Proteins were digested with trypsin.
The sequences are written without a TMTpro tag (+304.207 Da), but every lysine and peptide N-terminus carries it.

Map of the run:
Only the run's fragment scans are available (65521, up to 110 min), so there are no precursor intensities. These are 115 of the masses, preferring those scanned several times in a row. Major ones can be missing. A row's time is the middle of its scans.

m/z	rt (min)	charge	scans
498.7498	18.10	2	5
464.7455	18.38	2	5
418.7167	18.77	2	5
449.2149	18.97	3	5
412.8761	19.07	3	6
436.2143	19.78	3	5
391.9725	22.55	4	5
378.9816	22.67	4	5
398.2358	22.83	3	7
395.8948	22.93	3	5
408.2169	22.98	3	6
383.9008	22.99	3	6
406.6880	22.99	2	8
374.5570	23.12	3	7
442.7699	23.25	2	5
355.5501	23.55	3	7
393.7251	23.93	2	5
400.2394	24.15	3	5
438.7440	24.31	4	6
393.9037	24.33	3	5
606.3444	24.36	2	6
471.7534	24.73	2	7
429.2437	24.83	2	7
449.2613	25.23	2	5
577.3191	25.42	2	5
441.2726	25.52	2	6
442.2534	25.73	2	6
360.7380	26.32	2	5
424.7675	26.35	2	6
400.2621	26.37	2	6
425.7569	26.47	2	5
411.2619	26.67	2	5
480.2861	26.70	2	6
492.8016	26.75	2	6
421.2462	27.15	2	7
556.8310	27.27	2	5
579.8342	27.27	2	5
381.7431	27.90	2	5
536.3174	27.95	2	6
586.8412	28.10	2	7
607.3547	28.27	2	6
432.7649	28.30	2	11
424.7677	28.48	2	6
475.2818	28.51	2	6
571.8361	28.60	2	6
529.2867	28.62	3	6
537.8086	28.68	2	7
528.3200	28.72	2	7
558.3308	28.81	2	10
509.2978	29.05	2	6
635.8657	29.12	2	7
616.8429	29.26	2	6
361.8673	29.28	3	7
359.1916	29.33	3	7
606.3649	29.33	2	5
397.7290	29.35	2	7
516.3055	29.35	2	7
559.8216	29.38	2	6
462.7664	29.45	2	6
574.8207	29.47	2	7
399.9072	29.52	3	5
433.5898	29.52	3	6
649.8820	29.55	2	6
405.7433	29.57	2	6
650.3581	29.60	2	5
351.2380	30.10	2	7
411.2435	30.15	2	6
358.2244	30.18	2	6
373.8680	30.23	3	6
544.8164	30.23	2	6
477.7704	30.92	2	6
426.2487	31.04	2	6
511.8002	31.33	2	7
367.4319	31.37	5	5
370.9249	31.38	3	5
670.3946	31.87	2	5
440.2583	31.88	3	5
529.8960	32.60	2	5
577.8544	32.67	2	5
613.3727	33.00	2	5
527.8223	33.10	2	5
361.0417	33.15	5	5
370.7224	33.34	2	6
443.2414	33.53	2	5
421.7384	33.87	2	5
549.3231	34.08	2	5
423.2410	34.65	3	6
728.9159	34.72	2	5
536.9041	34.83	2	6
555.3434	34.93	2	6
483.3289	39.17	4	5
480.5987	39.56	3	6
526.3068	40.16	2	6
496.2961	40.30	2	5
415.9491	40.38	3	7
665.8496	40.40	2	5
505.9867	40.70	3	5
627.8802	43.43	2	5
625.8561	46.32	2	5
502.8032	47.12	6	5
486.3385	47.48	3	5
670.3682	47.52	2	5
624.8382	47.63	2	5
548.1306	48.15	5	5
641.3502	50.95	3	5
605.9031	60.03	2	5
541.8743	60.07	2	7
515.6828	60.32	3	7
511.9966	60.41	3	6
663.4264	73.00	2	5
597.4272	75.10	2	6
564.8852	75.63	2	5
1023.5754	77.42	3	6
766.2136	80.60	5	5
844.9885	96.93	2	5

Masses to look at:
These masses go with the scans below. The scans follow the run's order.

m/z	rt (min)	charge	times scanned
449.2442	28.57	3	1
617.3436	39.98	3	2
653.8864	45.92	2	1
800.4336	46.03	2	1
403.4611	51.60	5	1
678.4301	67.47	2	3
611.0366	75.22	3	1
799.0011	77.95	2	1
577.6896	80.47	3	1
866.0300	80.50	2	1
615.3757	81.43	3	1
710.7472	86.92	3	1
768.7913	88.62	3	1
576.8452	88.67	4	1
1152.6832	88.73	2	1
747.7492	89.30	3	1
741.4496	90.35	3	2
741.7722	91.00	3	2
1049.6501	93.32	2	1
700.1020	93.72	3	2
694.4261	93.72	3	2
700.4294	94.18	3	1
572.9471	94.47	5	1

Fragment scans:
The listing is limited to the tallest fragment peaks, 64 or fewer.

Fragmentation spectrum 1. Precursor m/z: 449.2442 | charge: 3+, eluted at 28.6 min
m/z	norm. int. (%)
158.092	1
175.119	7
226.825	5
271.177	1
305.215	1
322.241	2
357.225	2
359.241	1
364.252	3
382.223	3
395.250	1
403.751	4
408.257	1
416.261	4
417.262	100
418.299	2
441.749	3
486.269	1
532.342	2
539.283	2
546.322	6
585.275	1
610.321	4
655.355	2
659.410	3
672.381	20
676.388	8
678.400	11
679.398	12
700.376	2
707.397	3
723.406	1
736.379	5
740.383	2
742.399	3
ID: none found

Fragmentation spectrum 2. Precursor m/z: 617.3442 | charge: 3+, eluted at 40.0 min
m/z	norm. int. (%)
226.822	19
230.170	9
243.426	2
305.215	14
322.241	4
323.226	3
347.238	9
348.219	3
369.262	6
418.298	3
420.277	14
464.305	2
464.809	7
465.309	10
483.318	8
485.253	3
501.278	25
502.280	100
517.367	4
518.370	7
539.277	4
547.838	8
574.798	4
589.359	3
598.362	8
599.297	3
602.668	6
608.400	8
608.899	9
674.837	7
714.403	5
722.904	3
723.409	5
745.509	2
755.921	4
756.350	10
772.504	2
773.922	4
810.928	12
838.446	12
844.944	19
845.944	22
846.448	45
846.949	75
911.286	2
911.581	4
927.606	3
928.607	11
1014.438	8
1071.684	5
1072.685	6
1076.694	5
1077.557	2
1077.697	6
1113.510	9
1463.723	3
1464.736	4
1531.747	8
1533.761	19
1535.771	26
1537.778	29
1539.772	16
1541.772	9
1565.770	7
ID: KVEETYSTER - 0.90
Explained peaks: y6 at 756.350; y8 at 1014.438; y9 at 1113.510; b1^2+ at 369.262; b3^2+ at 483.318; b4^2+ at 547.838; b5^2+ at 598.362; b7^2+ at 723.409; b9^2+ at 838.446; b5-H2O^2+ at 589.359; b7-H2O^2+ at 714.403; tag ion at 305.215

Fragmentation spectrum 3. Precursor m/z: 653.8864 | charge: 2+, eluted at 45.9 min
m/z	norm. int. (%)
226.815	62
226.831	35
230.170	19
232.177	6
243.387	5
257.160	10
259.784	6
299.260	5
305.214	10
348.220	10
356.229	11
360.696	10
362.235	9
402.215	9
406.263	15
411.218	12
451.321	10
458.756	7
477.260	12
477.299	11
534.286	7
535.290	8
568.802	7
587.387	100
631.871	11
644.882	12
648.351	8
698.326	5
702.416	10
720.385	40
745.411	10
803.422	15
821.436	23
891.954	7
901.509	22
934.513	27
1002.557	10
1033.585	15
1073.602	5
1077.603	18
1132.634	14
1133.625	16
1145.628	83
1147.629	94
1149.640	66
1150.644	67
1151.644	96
ID: TAQDTIVVR - 0.99
Explained peaks: y5 at 587.387; y6 at 702.416; y8 at 901.509; b1 at 406.263; b2 at 477.299; b4 at 720.385; b5 at 821.436; b6 at 934.513; b7 at 1033.585; y2-NH3 at 257.160; y3-NH3 at 356.229; b5-H2O at 803.422; precursor-H2O^2+ at 644.882; tag ion at 305.214

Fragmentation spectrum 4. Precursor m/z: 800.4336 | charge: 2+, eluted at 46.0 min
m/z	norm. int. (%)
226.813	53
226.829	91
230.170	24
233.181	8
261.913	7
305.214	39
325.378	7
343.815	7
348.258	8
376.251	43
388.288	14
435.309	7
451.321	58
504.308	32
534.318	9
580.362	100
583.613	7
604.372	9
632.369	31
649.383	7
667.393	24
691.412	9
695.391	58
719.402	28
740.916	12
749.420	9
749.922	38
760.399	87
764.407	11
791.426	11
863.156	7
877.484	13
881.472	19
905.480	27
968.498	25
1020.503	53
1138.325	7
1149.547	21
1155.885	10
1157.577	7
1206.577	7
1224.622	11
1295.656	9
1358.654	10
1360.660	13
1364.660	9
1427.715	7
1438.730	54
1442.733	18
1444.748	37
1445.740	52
ID: AQQSWN(+0.98)EK - 0.99
Explained peaks: y1 at 451.321; y2 at 580.362; y3 at 695.391; y4 at 881.472; y5 at 968.498; y7 at 1224.622; b1 at 376.251; b2 at 504.308; b3 at 632.369; b4 at 719.402; b5 at 905.480; b6 at 1020.503; b7 at 1149.547; a1 at 348.258; a3 at 604.372; a5 at 877.484; precursor-H2O^2+ at 791.426; tag ion at 305.214

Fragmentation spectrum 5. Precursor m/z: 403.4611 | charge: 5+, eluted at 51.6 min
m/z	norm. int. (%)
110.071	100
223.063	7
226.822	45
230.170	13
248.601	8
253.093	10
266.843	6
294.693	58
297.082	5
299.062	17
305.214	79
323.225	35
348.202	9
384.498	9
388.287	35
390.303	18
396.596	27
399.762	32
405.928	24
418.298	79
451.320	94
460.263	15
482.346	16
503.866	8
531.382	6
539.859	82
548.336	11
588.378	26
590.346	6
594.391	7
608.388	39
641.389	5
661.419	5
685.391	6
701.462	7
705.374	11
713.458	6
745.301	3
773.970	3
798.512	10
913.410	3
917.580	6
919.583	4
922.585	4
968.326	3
ID: LLKDHPLHK - 0.99
Explained peaks: y1 at 451.320; y2 at 588.378; y2^2+ at 294.693; y3 at 701.462; y4 at 798.512; y4^2+ at 399.762; y4^3+ at 266.843; b1 at 418.298; b2 at 531.382; b3^2+ at 482.346; b4^2+ at 539.859; b5^2+ at 608.388; b5^3+ at 405.928; b7^2+ at 713.458; a1 at 390.303; int DH at 253.093; int HPL at 348.202; int KD at 548.336; int LKD at 661.419; int KDH at 685.391; imm. H at 110.071; tag ion at 305.214

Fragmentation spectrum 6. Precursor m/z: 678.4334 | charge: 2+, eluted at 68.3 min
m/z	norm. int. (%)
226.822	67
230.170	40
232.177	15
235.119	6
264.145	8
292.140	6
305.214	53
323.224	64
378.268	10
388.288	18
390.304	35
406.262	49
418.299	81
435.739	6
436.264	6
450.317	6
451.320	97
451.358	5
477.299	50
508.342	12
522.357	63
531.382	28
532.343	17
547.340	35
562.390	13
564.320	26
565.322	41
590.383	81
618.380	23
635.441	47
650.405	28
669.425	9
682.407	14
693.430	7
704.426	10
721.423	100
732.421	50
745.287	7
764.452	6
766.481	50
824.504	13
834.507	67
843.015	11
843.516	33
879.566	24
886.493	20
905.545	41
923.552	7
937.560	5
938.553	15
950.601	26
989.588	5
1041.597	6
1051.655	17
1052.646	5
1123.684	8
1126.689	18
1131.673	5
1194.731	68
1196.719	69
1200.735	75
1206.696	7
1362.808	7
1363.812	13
ID: TALMLAK - 0.99
Explained peaks: y1 at 451.320; y2 at 522.357; y3 at 635.441; y4 at 766.481; y5 at 879.566; y6 at 950.601; b1 at 406.262; b2 at 477.299; b3 at 590.383; b4 at 721.423; b5 at 834.507; b6 at 905.545; a1 at 378.268; a3 at 562.390; a4 at 693.430; precursor-H2O^2+ at 669.425; tag ion at 305.214

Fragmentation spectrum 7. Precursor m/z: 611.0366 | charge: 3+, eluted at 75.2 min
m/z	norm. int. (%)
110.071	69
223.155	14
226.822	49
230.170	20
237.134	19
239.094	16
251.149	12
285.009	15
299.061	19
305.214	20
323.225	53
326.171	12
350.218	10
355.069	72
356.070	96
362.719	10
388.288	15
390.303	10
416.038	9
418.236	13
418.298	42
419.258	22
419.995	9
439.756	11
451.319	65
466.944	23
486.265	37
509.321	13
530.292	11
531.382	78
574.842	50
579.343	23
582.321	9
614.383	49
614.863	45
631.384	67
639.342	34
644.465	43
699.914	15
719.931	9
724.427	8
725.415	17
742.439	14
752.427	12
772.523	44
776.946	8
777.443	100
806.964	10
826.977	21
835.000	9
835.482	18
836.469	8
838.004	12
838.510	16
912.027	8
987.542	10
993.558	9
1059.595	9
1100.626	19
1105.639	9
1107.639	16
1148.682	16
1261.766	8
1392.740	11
ID: LLIQPGYQYK - 0.99
Explained peaks: y1 at 451.319; y2 at 614.383; y3 at 742.439; y6^2+ at 530.292; b1 at 418.298; b2 at 531.382; b3 at 644.465; b4 at 772.523; y3-H2O at 724.427; y3-NH3 at 725.415; a1 at 390.303; tag ion at 305.214

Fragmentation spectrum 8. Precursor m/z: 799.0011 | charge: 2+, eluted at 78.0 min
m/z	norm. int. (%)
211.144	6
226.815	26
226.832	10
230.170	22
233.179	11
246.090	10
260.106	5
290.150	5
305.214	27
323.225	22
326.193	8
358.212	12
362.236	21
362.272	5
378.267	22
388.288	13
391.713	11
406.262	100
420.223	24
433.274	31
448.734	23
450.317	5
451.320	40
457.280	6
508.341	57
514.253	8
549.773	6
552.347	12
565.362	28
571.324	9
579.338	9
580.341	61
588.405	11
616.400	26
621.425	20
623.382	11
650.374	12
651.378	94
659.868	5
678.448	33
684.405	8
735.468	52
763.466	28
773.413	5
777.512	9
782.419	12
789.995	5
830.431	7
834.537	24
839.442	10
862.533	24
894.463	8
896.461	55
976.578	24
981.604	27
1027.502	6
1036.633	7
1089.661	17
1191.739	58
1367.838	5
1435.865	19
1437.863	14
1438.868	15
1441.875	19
ID: TPIFVNIGK - 0.99
Explained peaks: y1 at 451.320; y2 at 508.341; y3 at 621.425; y4 at 735.468; y5 at 834.537; y6 at 981.604; y8 at 1191.739; b1 at 406.262; b3 at 616.400; b4 at 763.466; b5 at 862.533; b6 at 976.578; b7 at 1089.661; a1 at 378.267; a3 at 588.405; precursor-H2O^2+ at 789.995; int PI at 211.144; int PIF at 358.212; int PIFV at 457.280; int PIFVN at 571.324; int PIFVNI at 684.405; tag ion at 305.214

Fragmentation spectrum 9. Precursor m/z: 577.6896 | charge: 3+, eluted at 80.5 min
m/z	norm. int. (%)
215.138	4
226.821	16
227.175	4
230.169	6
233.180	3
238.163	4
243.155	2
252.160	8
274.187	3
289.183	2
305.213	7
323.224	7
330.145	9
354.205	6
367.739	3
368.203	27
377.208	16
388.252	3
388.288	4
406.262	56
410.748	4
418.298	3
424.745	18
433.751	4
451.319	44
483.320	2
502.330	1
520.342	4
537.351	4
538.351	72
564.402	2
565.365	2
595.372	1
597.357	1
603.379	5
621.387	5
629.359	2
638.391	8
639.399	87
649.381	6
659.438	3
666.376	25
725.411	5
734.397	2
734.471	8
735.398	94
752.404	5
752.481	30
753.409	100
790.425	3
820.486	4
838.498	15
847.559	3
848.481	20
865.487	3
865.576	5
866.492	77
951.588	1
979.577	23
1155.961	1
ID: TPYSILLTSK - 0.99
Explained peaks: y1 at 451.319; y2 at 538.351; y3 at 639.399; y4 at 752.481; b1 at 406.262; b3 at 666.376; b4 at 753.409; b5 at 866.492; b6 at 979.577; y2-H2O at 520.342; y3-H2O at 621.387; y4-H2O at 734.471; y4-H2O^2+ at 367.739; y5-H2O at 847.559; b4-H2O at 735.398; b5-H2O at 848.481; a4 at 725.411; a5 at 838.498; a6 at 951.588; int LT at 215.138; int IL at 227.175; tag ion at 305.213

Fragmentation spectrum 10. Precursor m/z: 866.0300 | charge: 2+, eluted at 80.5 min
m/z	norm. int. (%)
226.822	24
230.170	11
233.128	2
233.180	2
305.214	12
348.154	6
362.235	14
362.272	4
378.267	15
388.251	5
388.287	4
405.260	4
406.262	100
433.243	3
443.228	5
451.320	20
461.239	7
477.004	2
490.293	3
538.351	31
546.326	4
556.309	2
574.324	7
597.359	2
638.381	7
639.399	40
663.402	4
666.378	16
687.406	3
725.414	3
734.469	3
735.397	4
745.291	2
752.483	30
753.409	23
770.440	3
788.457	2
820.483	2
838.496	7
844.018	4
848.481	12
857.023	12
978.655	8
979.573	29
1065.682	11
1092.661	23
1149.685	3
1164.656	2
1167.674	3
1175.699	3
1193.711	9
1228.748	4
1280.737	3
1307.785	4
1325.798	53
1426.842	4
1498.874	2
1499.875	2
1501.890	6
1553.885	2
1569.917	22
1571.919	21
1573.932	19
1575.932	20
Same neutral mass as scan 9, in a different charge state and at about the same time. Shared peaks include that scan's b1, b3, b4, b6, y1, y2, y3 and y4.
ID: TPYSILLTSK - 0.99
Explained peaks: y1 at 451.320; y2 at 538.351; y3 at 639.399; y4 at 752.483; y6 at 978.655; y7 at 1065.682; y8 at 1228.748; y9 at 1325.798; y9^2+ at 663.402; b1 at 406.262; b3 at 666.378; b4 at 753.409; b6 at 979.573; b7 at 1092.661; b8 at 1193.711; b9 at 1280.737; y4-H2O at 734.469; y9-H2O at 1307.785; b4-H2O at 735.397; b5-H2O at 848.481; b8-H2O at 1175.699; a1 at 378.267; a3 at 638.381; a4 at 725.414; precursor-H2O^2+ at 857.023; int PYS at 348.154; int PYSI at 461.239; int PYSIL at 574.324; int PYSILL at 687.406; tag ion at 305.214

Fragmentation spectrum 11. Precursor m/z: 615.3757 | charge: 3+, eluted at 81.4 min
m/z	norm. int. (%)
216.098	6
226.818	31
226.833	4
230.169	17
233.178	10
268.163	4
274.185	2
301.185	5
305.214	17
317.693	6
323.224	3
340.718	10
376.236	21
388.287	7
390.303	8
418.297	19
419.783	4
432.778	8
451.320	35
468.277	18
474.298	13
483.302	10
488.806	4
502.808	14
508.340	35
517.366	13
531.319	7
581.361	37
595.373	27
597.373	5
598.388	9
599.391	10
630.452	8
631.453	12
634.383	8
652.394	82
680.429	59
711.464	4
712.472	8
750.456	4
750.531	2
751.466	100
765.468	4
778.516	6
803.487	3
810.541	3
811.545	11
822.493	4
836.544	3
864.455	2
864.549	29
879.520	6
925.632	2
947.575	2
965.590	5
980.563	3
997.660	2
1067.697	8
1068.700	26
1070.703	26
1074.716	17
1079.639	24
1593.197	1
ID: YIVALTGGIGSGK - 0.99
Explained peaks: y1 at 451.320; y2 at 508.340; y3 at 595.373; y4 at 652.394; y6 at 822.493; y7 at 879.520; y8 at 980.563; b1 at 468.277; b2 at 581.361; b3 at 680.429; b4 at 751.466; b5 at 864.549; b6 at 965.590; b8 at 1079.639; y4-H2O at 634.383; y4-H2O^2+ at 317.693; int TGG at 216.098; tag ion at 305.214

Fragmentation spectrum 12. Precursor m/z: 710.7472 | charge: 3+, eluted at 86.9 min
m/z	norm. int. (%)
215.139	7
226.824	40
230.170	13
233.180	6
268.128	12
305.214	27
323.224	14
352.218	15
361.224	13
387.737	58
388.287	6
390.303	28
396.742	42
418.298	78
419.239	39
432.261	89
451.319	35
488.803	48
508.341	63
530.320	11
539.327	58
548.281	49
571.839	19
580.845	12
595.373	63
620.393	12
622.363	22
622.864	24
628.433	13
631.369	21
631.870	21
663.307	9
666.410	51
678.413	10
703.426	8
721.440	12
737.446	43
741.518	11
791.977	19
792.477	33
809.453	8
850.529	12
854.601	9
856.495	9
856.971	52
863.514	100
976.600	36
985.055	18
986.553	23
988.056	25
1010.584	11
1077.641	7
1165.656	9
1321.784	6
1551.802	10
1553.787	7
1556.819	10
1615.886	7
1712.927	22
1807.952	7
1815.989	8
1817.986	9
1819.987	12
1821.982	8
ID: LPYMLLKDEPFR - 0.99
Explained peaks: y3 at 419.239; y4 at 548.281; y5 at 663.307; y8 at 1321.784; y10 at 1615.886; y11 at 1712.927; y11^2+ at 856.971; b1 at 418.298; b3 at 678.413; b4 at 809.453; b8^2+ at 791.977; b9^2+ at 856.495; a1 at 390.303; tag ion at 305.214
Probably co-isolated: TTLTAAITTTLAASGK, charge 3, m/z 710.43; its peaks: y1 at 451.319; y2 at 508.341; y3 at 595.373; b3 at 620.393; y4 at 666.410; b4 at 721.440; y5 at 737.446; b5 at 792.477; y6 at 850.529; b6 at 863.514; b7 at 976.600; b8 at 1077.641

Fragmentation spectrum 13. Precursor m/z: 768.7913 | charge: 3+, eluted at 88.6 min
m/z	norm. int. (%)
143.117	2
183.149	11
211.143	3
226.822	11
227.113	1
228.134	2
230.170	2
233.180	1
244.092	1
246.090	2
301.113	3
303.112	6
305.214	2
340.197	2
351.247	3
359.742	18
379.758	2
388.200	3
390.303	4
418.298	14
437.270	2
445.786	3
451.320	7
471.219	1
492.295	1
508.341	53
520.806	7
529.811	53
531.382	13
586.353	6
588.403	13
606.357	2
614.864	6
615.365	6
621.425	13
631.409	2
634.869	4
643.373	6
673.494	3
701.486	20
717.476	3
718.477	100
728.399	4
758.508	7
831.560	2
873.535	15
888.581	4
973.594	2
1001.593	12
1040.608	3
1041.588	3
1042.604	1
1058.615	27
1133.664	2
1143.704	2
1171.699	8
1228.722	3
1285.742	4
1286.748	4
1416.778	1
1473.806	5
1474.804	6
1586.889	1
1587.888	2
ID: ILGLGDQGIGGMGIPIGK - 0.99
Explained peaks: y1 at 451.320; y2 at 508.341; y3 at 621.425; y4 at 718.477; y4^2+ at 359.742; y5 at 831.560; y6 at 888.581; y9 at 1133.664; b1 at 418.298; b2 at 531.382; b3 at 588.403; b4 at 701.486; b5 at 758.508; b6 at 873.535; b7 at 1001.593; b8 at 1058.615; b9 at 1171.699; b10 at 1228.722; b11 at 1285.742; b12 at 1416.778; b13 at 1473.806; b14 at 1586.889; y10-NH3^2+ at 615.365; y11-NH3 at 1286.748; b8-H2O at 1040.608; b8-NH3 at 1041.588; a1 at 390.303; a4 at 673.494; a7 at 973.594; a9 at 1143.704; int IP-CO at 183.149; int IP at 211.143; int GLG at 228.134; int DQ at 244.092; int GGM at 246.090; int GDQ at 301.113; int GGMG at 303.112; tag ion at 305.214; b13 M+1 at 1474.804; b14 M+1 at 1587.888

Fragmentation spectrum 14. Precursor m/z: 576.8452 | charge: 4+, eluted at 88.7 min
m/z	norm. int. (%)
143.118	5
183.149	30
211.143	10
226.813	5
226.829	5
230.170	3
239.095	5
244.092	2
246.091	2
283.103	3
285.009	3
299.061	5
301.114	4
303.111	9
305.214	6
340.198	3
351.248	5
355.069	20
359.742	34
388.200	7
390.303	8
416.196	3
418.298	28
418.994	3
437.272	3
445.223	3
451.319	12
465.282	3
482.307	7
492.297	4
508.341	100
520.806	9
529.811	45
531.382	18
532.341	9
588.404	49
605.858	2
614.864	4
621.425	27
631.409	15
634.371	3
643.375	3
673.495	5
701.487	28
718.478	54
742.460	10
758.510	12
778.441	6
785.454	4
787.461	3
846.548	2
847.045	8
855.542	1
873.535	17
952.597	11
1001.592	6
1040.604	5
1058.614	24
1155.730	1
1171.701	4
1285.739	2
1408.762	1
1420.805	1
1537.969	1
The same neutral mass as scan 13, at another charge and at about the same time. Recurring here: that scan's b8, b9, b11, y1, y2, y3, y4 and y4^2+.
ID: ILGLGDQGIGGMGIPIGK - 0.99
Explained peaks: y1 at 451.319; y2 at 508.341; y3 at 621.425; y4 at 718.478; y4^2+ at 359.742; b1 at 418.298; b2 at 531.382; b3 at 588.404; b4 at 701.487; b5 at 758.510; b6 at 873.535; b7 at 1001.592; b8 at 1058.614; b9 at 1171.701; b11 at 1285.739; b8-H2O at 1040.604; a1 at 390.303; a4 at 673.495; int IP-CO at 183.149; int IP at 211.143; int DQ at 244.092; int GGM at 246.091; int GDQ at 301.114; int GGMG at 303.111; tag ion at 305.214

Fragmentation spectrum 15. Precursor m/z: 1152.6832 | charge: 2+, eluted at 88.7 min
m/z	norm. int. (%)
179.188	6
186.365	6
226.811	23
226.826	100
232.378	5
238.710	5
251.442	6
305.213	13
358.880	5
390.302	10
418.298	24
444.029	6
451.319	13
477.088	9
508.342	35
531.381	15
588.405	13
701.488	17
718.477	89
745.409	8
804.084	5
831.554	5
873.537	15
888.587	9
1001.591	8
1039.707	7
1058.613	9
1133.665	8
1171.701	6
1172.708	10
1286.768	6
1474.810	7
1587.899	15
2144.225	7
The same neutral mass as scan 14, at another charge and at about the same time. The peaks in common include that scan's b4, b6, b7, b8, b9, y1, y2 and y4.
ID: ILGLGDQGIGGMGIPIGK - 0.99
Explained peaks: y1 at 451.319; y2 at 508.342; y4 at 718.477; y5 at 831.554; y6 at 888.587; y9 at 1133.665; b1 at 418.298; b2 at 531.381; b3 at 588.405; b4 at 701.488; b6 at 873.537; b7 at 1001.591; b8 at 1058.613; b9 at 1171.701; a1 at 390.302; tag ion at 305.213

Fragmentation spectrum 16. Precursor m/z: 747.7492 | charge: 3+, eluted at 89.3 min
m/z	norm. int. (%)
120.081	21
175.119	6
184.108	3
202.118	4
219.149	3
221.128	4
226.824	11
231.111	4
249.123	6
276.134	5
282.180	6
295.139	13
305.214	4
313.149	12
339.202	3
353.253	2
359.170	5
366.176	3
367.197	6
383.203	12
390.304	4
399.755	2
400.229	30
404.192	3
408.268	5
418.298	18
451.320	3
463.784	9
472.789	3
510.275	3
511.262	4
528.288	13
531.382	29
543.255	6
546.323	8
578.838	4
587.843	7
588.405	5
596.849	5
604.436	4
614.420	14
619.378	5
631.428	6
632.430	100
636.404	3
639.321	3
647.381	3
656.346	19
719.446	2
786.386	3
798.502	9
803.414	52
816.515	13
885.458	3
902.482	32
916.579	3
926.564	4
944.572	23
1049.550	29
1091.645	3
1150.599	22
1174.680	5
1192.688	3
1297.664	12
ID: LLTPSQFTFVFQQPQR - 0.99
Explained peaks: y1 at 175.119; y3 at 400.229; y4 at 528.288; y5 at 656.346; y6 at 803.414; y7 at 902.482; y8 at 1049.550; y9 at 1150.599; y10 at 1297.664; b1 at 418.298; b2 at 531.382; b3 at 632.430; b5 at 816.515; b6 at 944.572; b7 at 1091.645; b8 at 1192.688; y3-NH3 at 383.203; y4-H2O at 510.275; y4-NH3 at 511.262; y5-NH3 at 639.321; y6-NH3 at 786.386; y7-NH3 at 885.458; b3-H2O at 614.420; b5-H2O at 798.502; b6-H2O at 926.564; b8-H2O at 1174.680; a1 at 390.304; a3 at 604.436; a6 at 916.579; int FT-CO at 221.128; int FT-H2O at 231.111; int FT at 249.123; int QF at 276.134; int PSQ-H2O at 295.139; int PSQ at 313.149; int FQQ at 404.192; imm. F at 120.081; tag ion at 305.214

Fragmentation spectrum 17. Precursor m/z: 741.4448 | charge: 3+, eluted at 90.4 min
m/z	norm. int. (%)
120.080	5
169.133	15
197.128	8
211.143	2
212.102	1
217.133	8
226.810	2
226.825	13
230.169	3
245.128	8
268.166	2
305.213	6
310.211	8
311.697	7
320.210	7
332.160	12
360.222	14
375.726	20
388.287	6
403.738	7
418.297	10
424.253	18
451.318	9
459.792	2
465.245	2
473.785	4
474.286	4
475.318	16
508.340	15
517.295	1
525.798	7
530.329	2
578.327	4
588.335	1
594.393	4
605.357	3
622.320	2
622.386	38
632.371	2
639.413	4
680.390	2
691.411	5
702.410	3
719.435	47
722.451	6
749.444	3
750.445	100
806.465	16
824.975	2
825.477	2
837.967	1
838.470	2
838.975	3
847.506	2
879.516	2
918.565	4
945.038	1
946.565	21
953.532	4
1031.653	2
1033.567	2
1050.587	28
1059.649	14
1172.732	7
ID: LGFQPVLLPFSPNGK - 0.99
Explained peaks: y1 at 451.318; y2 at 508.340; y3^2+ at 311.697; y4 at 719.435; y4^2+ at 360.222; y5 at 806.465; y5^2+ at 403.738; y6 at 953.532; y7 at 1050.587; y7^2+ at 525.798; b1 at 418.297; b2 at 475.318; b3 at 622.386; b4 at 750.445; b6 at 946.565; b7 at 1059.649; b8 at 1172.732; y3-NH3 at 605.357; y4-NH3 at 702.410; y7-NH3 at 1033.567; a3 at 594.393; a4 at 722.451; a6 at 918.565; a7 at 1031.653; int PV-CO at 169.133; int PV at 197.128; int LP at 211.143; int PN at 212.102; int PF-CO at 217.133; int PF at 245.128; int PVL at 310.211; int PFS at 332.160; imm. F at 120.080; tag ion at 305.213

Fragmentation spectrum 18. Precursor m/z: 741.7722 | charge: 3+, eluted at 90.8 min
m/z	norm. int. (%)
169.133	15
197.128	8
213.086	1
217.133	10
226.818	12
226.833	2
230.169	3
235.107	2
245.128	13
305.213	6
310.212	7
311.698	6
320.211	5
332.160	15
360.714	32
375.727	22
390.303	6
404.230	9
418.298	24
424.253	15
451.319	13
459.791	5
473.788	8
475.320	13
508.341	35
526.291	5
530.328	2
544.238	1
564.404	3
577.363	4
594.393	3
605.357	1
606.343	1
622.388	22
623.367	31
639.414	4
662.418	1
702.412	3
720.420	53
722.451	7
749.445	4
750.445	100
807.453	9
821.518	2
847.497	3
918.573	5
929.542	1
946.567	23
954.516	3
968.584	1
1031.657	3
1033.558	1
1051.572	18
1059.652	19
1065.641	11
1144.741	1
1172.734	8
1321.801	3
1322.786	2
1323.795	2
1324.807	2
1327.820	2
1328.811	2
Relative to scan 17, this peptide measures about 0.98 Da heavier. The peaks in common include scan 17's b2, b3, b4, b6, b7, b8, y1 and y2. Moved by the same mass, divided by the ion's charge: scan 17's y4 to 720.420, y4^2+ to 360.714, y5 to 807.453, y5^2+ to 404.230, y6 to 954.516.
ID: LGFQPVLLPFSPN(+0.98)GK - 0.99
Explained peaks: y1 at 451.319; y2 at 508.341; y3 at 623.367; y4 at 720.420; y4^2+ at 360.714; y5 at 807.453; y5^2+ at 404.230; y6 at 954.516; y7 at 1051.572; y7^2+ at 526.291; b1 at 418.298; b2 at 475.320; b3 at 622.388; b4 at 750.445; b5 at 847.497; b6 at 946.567; b7 at 1059.652; b8 at 1172.734; y3-H2O at 605.357; y3-NH3 at 606.343; y4-H2O at 702.412; y7-H2O at 1033.558; b6-NH3 at 929.542; a1 at 390.303; a3 at 594.393; a4 at 722.451; a6 at 918.573; a7 at 1031.657; a8 at 1144.741; int PV-CO at 169.133; int PV at 197.128; int PN(+0.98) at 213.086; int PF-CO at 217.133; int FS at 235.107; int PF at 245.128; int PVL at 310.212; int PFS at 332.160; int PFSPN(+0.98) at 544.238; tag ion at 305.213

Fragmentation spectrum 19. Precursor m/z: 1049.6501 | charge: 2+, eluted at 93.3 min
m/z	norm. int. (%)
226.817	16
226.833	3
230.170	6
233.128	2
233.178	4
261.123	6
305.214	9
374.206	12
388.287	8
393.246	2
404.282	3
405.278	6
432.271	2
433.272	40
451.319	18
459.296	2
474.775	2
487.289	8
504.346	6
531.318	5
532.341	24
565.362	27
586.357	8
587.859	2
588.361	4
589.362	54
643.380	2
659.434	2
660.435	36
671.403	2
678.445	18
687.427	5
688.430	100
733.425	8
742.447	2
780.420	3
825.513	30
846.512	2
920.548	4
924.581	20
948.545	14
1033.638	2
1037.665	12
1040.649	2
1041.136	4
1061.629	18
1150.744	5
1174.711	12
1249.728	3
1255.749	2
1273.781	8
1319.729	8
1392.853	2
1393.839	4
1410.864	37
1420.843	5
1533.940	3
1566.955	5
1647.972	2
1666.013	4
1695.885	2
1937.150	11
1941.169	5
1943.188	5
ID: QVGVPYIIVFLNK - 0.99
Explained peaks: y1 at 451.319; y2 at 565.362; y3 at 678.445; y4 at 825.513; y5 at 924.581; y6 at 1037.665; y7 at 1150.744; y9 at 1410.864; y11 at 1566.955; y12 at 1666.013; b1 at 433.272; b2 at 532.341; b3 at 589.362; b4 at 688.430; b6 at 948.545; b7 at 1061.629; b8 at 1174.711; b9 at 1273.781; b10 at 1420.843; b11 at 1533.940; b12 at 1647.972; y3-H2O at 660.435; y9-NH3 at 1393.839; b4-NH3 at 671.403; a1 at 405.278; a2 at 504.346; a6 at 920.548; a7 at 1033.638; a10 at 1392.853; precursor-H2O^2+ at 1040.649; precursor-NH3^2+ at 1041.136; int PY-CO at 233.128; int PY at 261.123; int PYI at 374.206; int PYII at 487.289; int PYIIV at 586.357; int PYIIVF at 733.425; tag ion at 305.214

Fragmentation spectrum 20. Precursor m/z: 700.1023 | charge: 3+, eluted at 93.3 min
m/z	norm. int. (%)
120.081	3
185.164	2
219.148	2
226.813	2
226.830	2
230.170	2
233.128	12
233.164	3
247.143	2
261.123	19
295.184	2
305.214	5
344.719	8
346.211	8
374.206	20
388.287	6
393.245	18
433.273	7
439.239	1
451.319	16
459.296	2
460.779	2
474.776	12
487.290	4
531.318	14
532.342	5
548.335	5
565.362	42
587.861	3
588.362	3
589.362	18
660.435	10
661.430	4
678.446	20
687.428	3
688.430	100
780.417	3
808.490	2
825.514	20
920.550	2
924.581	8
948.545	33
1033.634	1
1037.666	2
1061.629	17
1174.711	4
Same neutral mass as scan 19, at another charge and at about the same time. Recurring here: scan 19's b7, b8, y1, y2, y3, y4, y5 and y6.
ID: QVGVPYIIVFLNK - 0.99
Explained peaks: y1 at 451.319; y2 at 565.362; y3 at 678.446; y4 at 825.514; y5 at 924.581; y6 at 1037.666; b1 at 433.273; b2 at 532.342; b3 at 589.362; b4 at 688.430; b6 at 948.545; b7 at 1061.629; b8 at 1174.711; y2-NH3 at 548.335; y3-H2O at 660.435; y4-NH3 at 808.490; a6 at 920.550; a7 at 1033.634; int VF-CO at 219.148; int PY-CO at 233.128; int VF at 247.143; int PY at 261.123; int PYI at 374.206; int PYII at 487.290; imm. F at 120.081; tag ion at 305.214

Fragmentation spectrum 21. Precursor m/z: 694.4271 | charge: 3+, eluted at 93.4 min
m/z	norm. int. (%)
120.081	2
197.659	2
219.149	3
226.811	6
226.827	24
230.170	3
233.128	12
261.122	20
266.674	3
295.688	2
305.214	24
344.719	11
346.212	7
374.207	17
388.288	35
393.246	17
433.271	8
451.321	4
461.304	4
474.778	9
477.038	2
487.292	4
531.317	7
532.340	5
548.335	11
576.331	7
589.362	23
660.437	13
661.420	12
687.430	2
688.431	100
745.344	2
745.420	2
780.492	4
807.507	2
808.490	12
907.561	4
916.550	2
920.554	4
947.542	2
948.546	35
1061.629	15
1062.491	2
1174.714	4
Relative to scan 20, this peptide measures about 17.03 Da lighter. The peaks in common include scan 20's b1, b2, b3, b4, b6, b7, b8 and y1. Moved by the same mass: that scan's y2 to 548.335, y3 to 661.420, y4 to 808.490, y5 to 907.561.
ID: QVGVPYIIVFLN(-17.03)K - 0.75 or something else - 0.25
Explained peaks: y1 at 451.321; y2 at 548.335; y3 at 661.420; y4 at 808.490; y5 at 907.561; b1 at 433.271; b2 at 532.340; b3 at 589.362; b4 at 688.431; b6 at 948.546; b7 at 1061.629; b8 at 1174.714; a4 at 660.437; a6 at 920.554; int PY-CO at 233.128; int PY at 261.122; int PYI at 374.207; int PYII at 487.292; imm. F at 120.081; tag ion at 305.214

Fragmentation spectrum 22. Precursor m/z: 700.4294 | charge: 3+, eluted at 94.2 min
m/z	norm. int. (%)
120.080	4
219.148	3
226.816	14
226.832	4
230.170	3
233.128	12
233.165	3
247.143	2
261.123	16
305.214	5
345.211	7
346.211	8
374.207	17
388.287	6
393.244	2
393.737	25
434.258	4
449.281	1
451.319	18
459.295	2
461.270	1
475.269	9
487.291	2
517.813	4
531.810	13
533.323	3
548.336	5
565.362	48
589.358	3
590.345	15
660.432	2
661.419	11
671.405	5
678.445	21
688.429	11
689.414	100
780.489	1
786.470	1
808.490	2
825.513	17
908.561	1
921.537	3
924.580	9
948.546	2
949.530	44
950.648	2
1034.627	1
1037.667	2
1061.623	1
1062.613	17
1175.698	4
Against scan 19, this peptide measures about 0.98 Da heavier. Shared peaks include that scan's y1, y2, y3, y4, y5 and y6. Shifted by that mass: that scan's b1 to 434.258, b2 to 533.323, b3 to 590.345, b4 to 689.414, b6 to 949.530.
ID: Q(+0.98)VGVPYIIVFLNK - 0.99
Explained peaks: y1 at 451.319; y2 at 565.362; y3 at 678.445; y4 at 825.513; y5 at 924.580; y6 at 1037.667; b1 at 434.258; b2 at 533.323; b3 at 590.345; b4 at 689.414; b5 at 786.470; b6 at 949.530; b7 at 1062.613; b8 at 1175.698; y2-NH3 at 548.336; y3-H2O at 660.432; y3-NH3 at 661.419; y4-NH3 at 808.490; b4-H2O at 671.405; a6 at 921.537; int VF-CO at 219.148; int PY-CO at 233.128; int VF at 247.143; int PY at 261.123; int PYI at 374.207; int PYII at 487.291; imm. F at 120.080; tag ion at 305.214

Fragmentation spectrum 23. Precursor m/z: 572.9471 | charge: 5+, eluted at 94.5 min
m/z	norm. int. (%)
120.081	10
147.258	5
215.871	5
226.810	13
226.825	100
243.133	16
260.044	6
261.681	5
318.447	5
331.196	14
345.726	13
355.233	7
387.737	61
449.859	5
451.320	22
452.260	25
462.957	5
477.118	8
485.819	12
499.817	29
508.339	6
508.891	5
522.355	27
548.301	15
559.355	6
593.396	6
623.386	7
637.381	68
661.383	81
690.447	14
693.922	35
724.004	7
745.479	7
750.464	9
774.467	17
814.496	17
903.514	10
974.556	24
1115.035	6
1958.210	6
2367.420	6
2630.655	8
ID: KGGFFQLLQLLETSPAAK - 0.99
Explained peaks: y1 at 451.320; y2 at 522.355; y2^2+ at 261.681; y3 at 593.396; y4 at 690.447; y4^2+ at 345.726; b4^2+ at 499.817; b6^2+ at 637.381; b7^2+ at 693.922; b8^2+ at 750.464; b9^2+ at 814.496; int QLL at 355.233; imm. F at 120.081

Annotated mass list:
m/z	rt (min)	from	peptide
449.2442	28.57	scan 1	no label
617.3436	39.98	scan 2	KVEETYSTER
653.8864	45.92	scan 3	TAQDTIVVR
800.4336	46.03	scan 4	AQQSWN(+0.98)EK
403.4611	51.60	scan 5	LLKDHPLHK
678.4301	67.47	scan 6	TALMLAK
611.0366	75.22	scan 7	LLIQPGYQYK
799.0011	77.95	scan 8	TPIFVNIGK
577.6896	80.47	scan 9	TPYSILLTSK
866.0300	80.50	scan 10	TPYSILLTSK
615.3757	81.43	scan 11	YIVALTGGIGSGK
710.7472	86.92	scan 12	LPYMLLKDEPFR
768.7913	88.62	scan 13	ILGLGDQGIGGMGIPIGK
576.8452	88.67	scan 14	ILGLGDQGIGGMGIPIGK
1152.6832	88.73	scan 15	ILGLGDQGIGGMGIPIGK
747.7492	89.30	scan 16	LLTPSQFTFVFQQPQR
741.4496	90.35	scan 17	LGFQPVLLPFSPNGK
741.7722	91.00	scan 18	LGFQPVLLPFSPN(+0.98)GK
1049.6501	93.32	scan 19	QVGVPYIIVFLNK
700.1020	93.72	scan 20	QVGVPYIIVFLNK
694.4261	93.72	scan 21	QVGVPYIIVFLN(-17.03)K (uncertain)
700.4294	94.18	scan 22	Q(+0.98)VGVPYIIVFLNK
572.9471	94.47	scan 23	KGGFFQLLQLLETSPAAK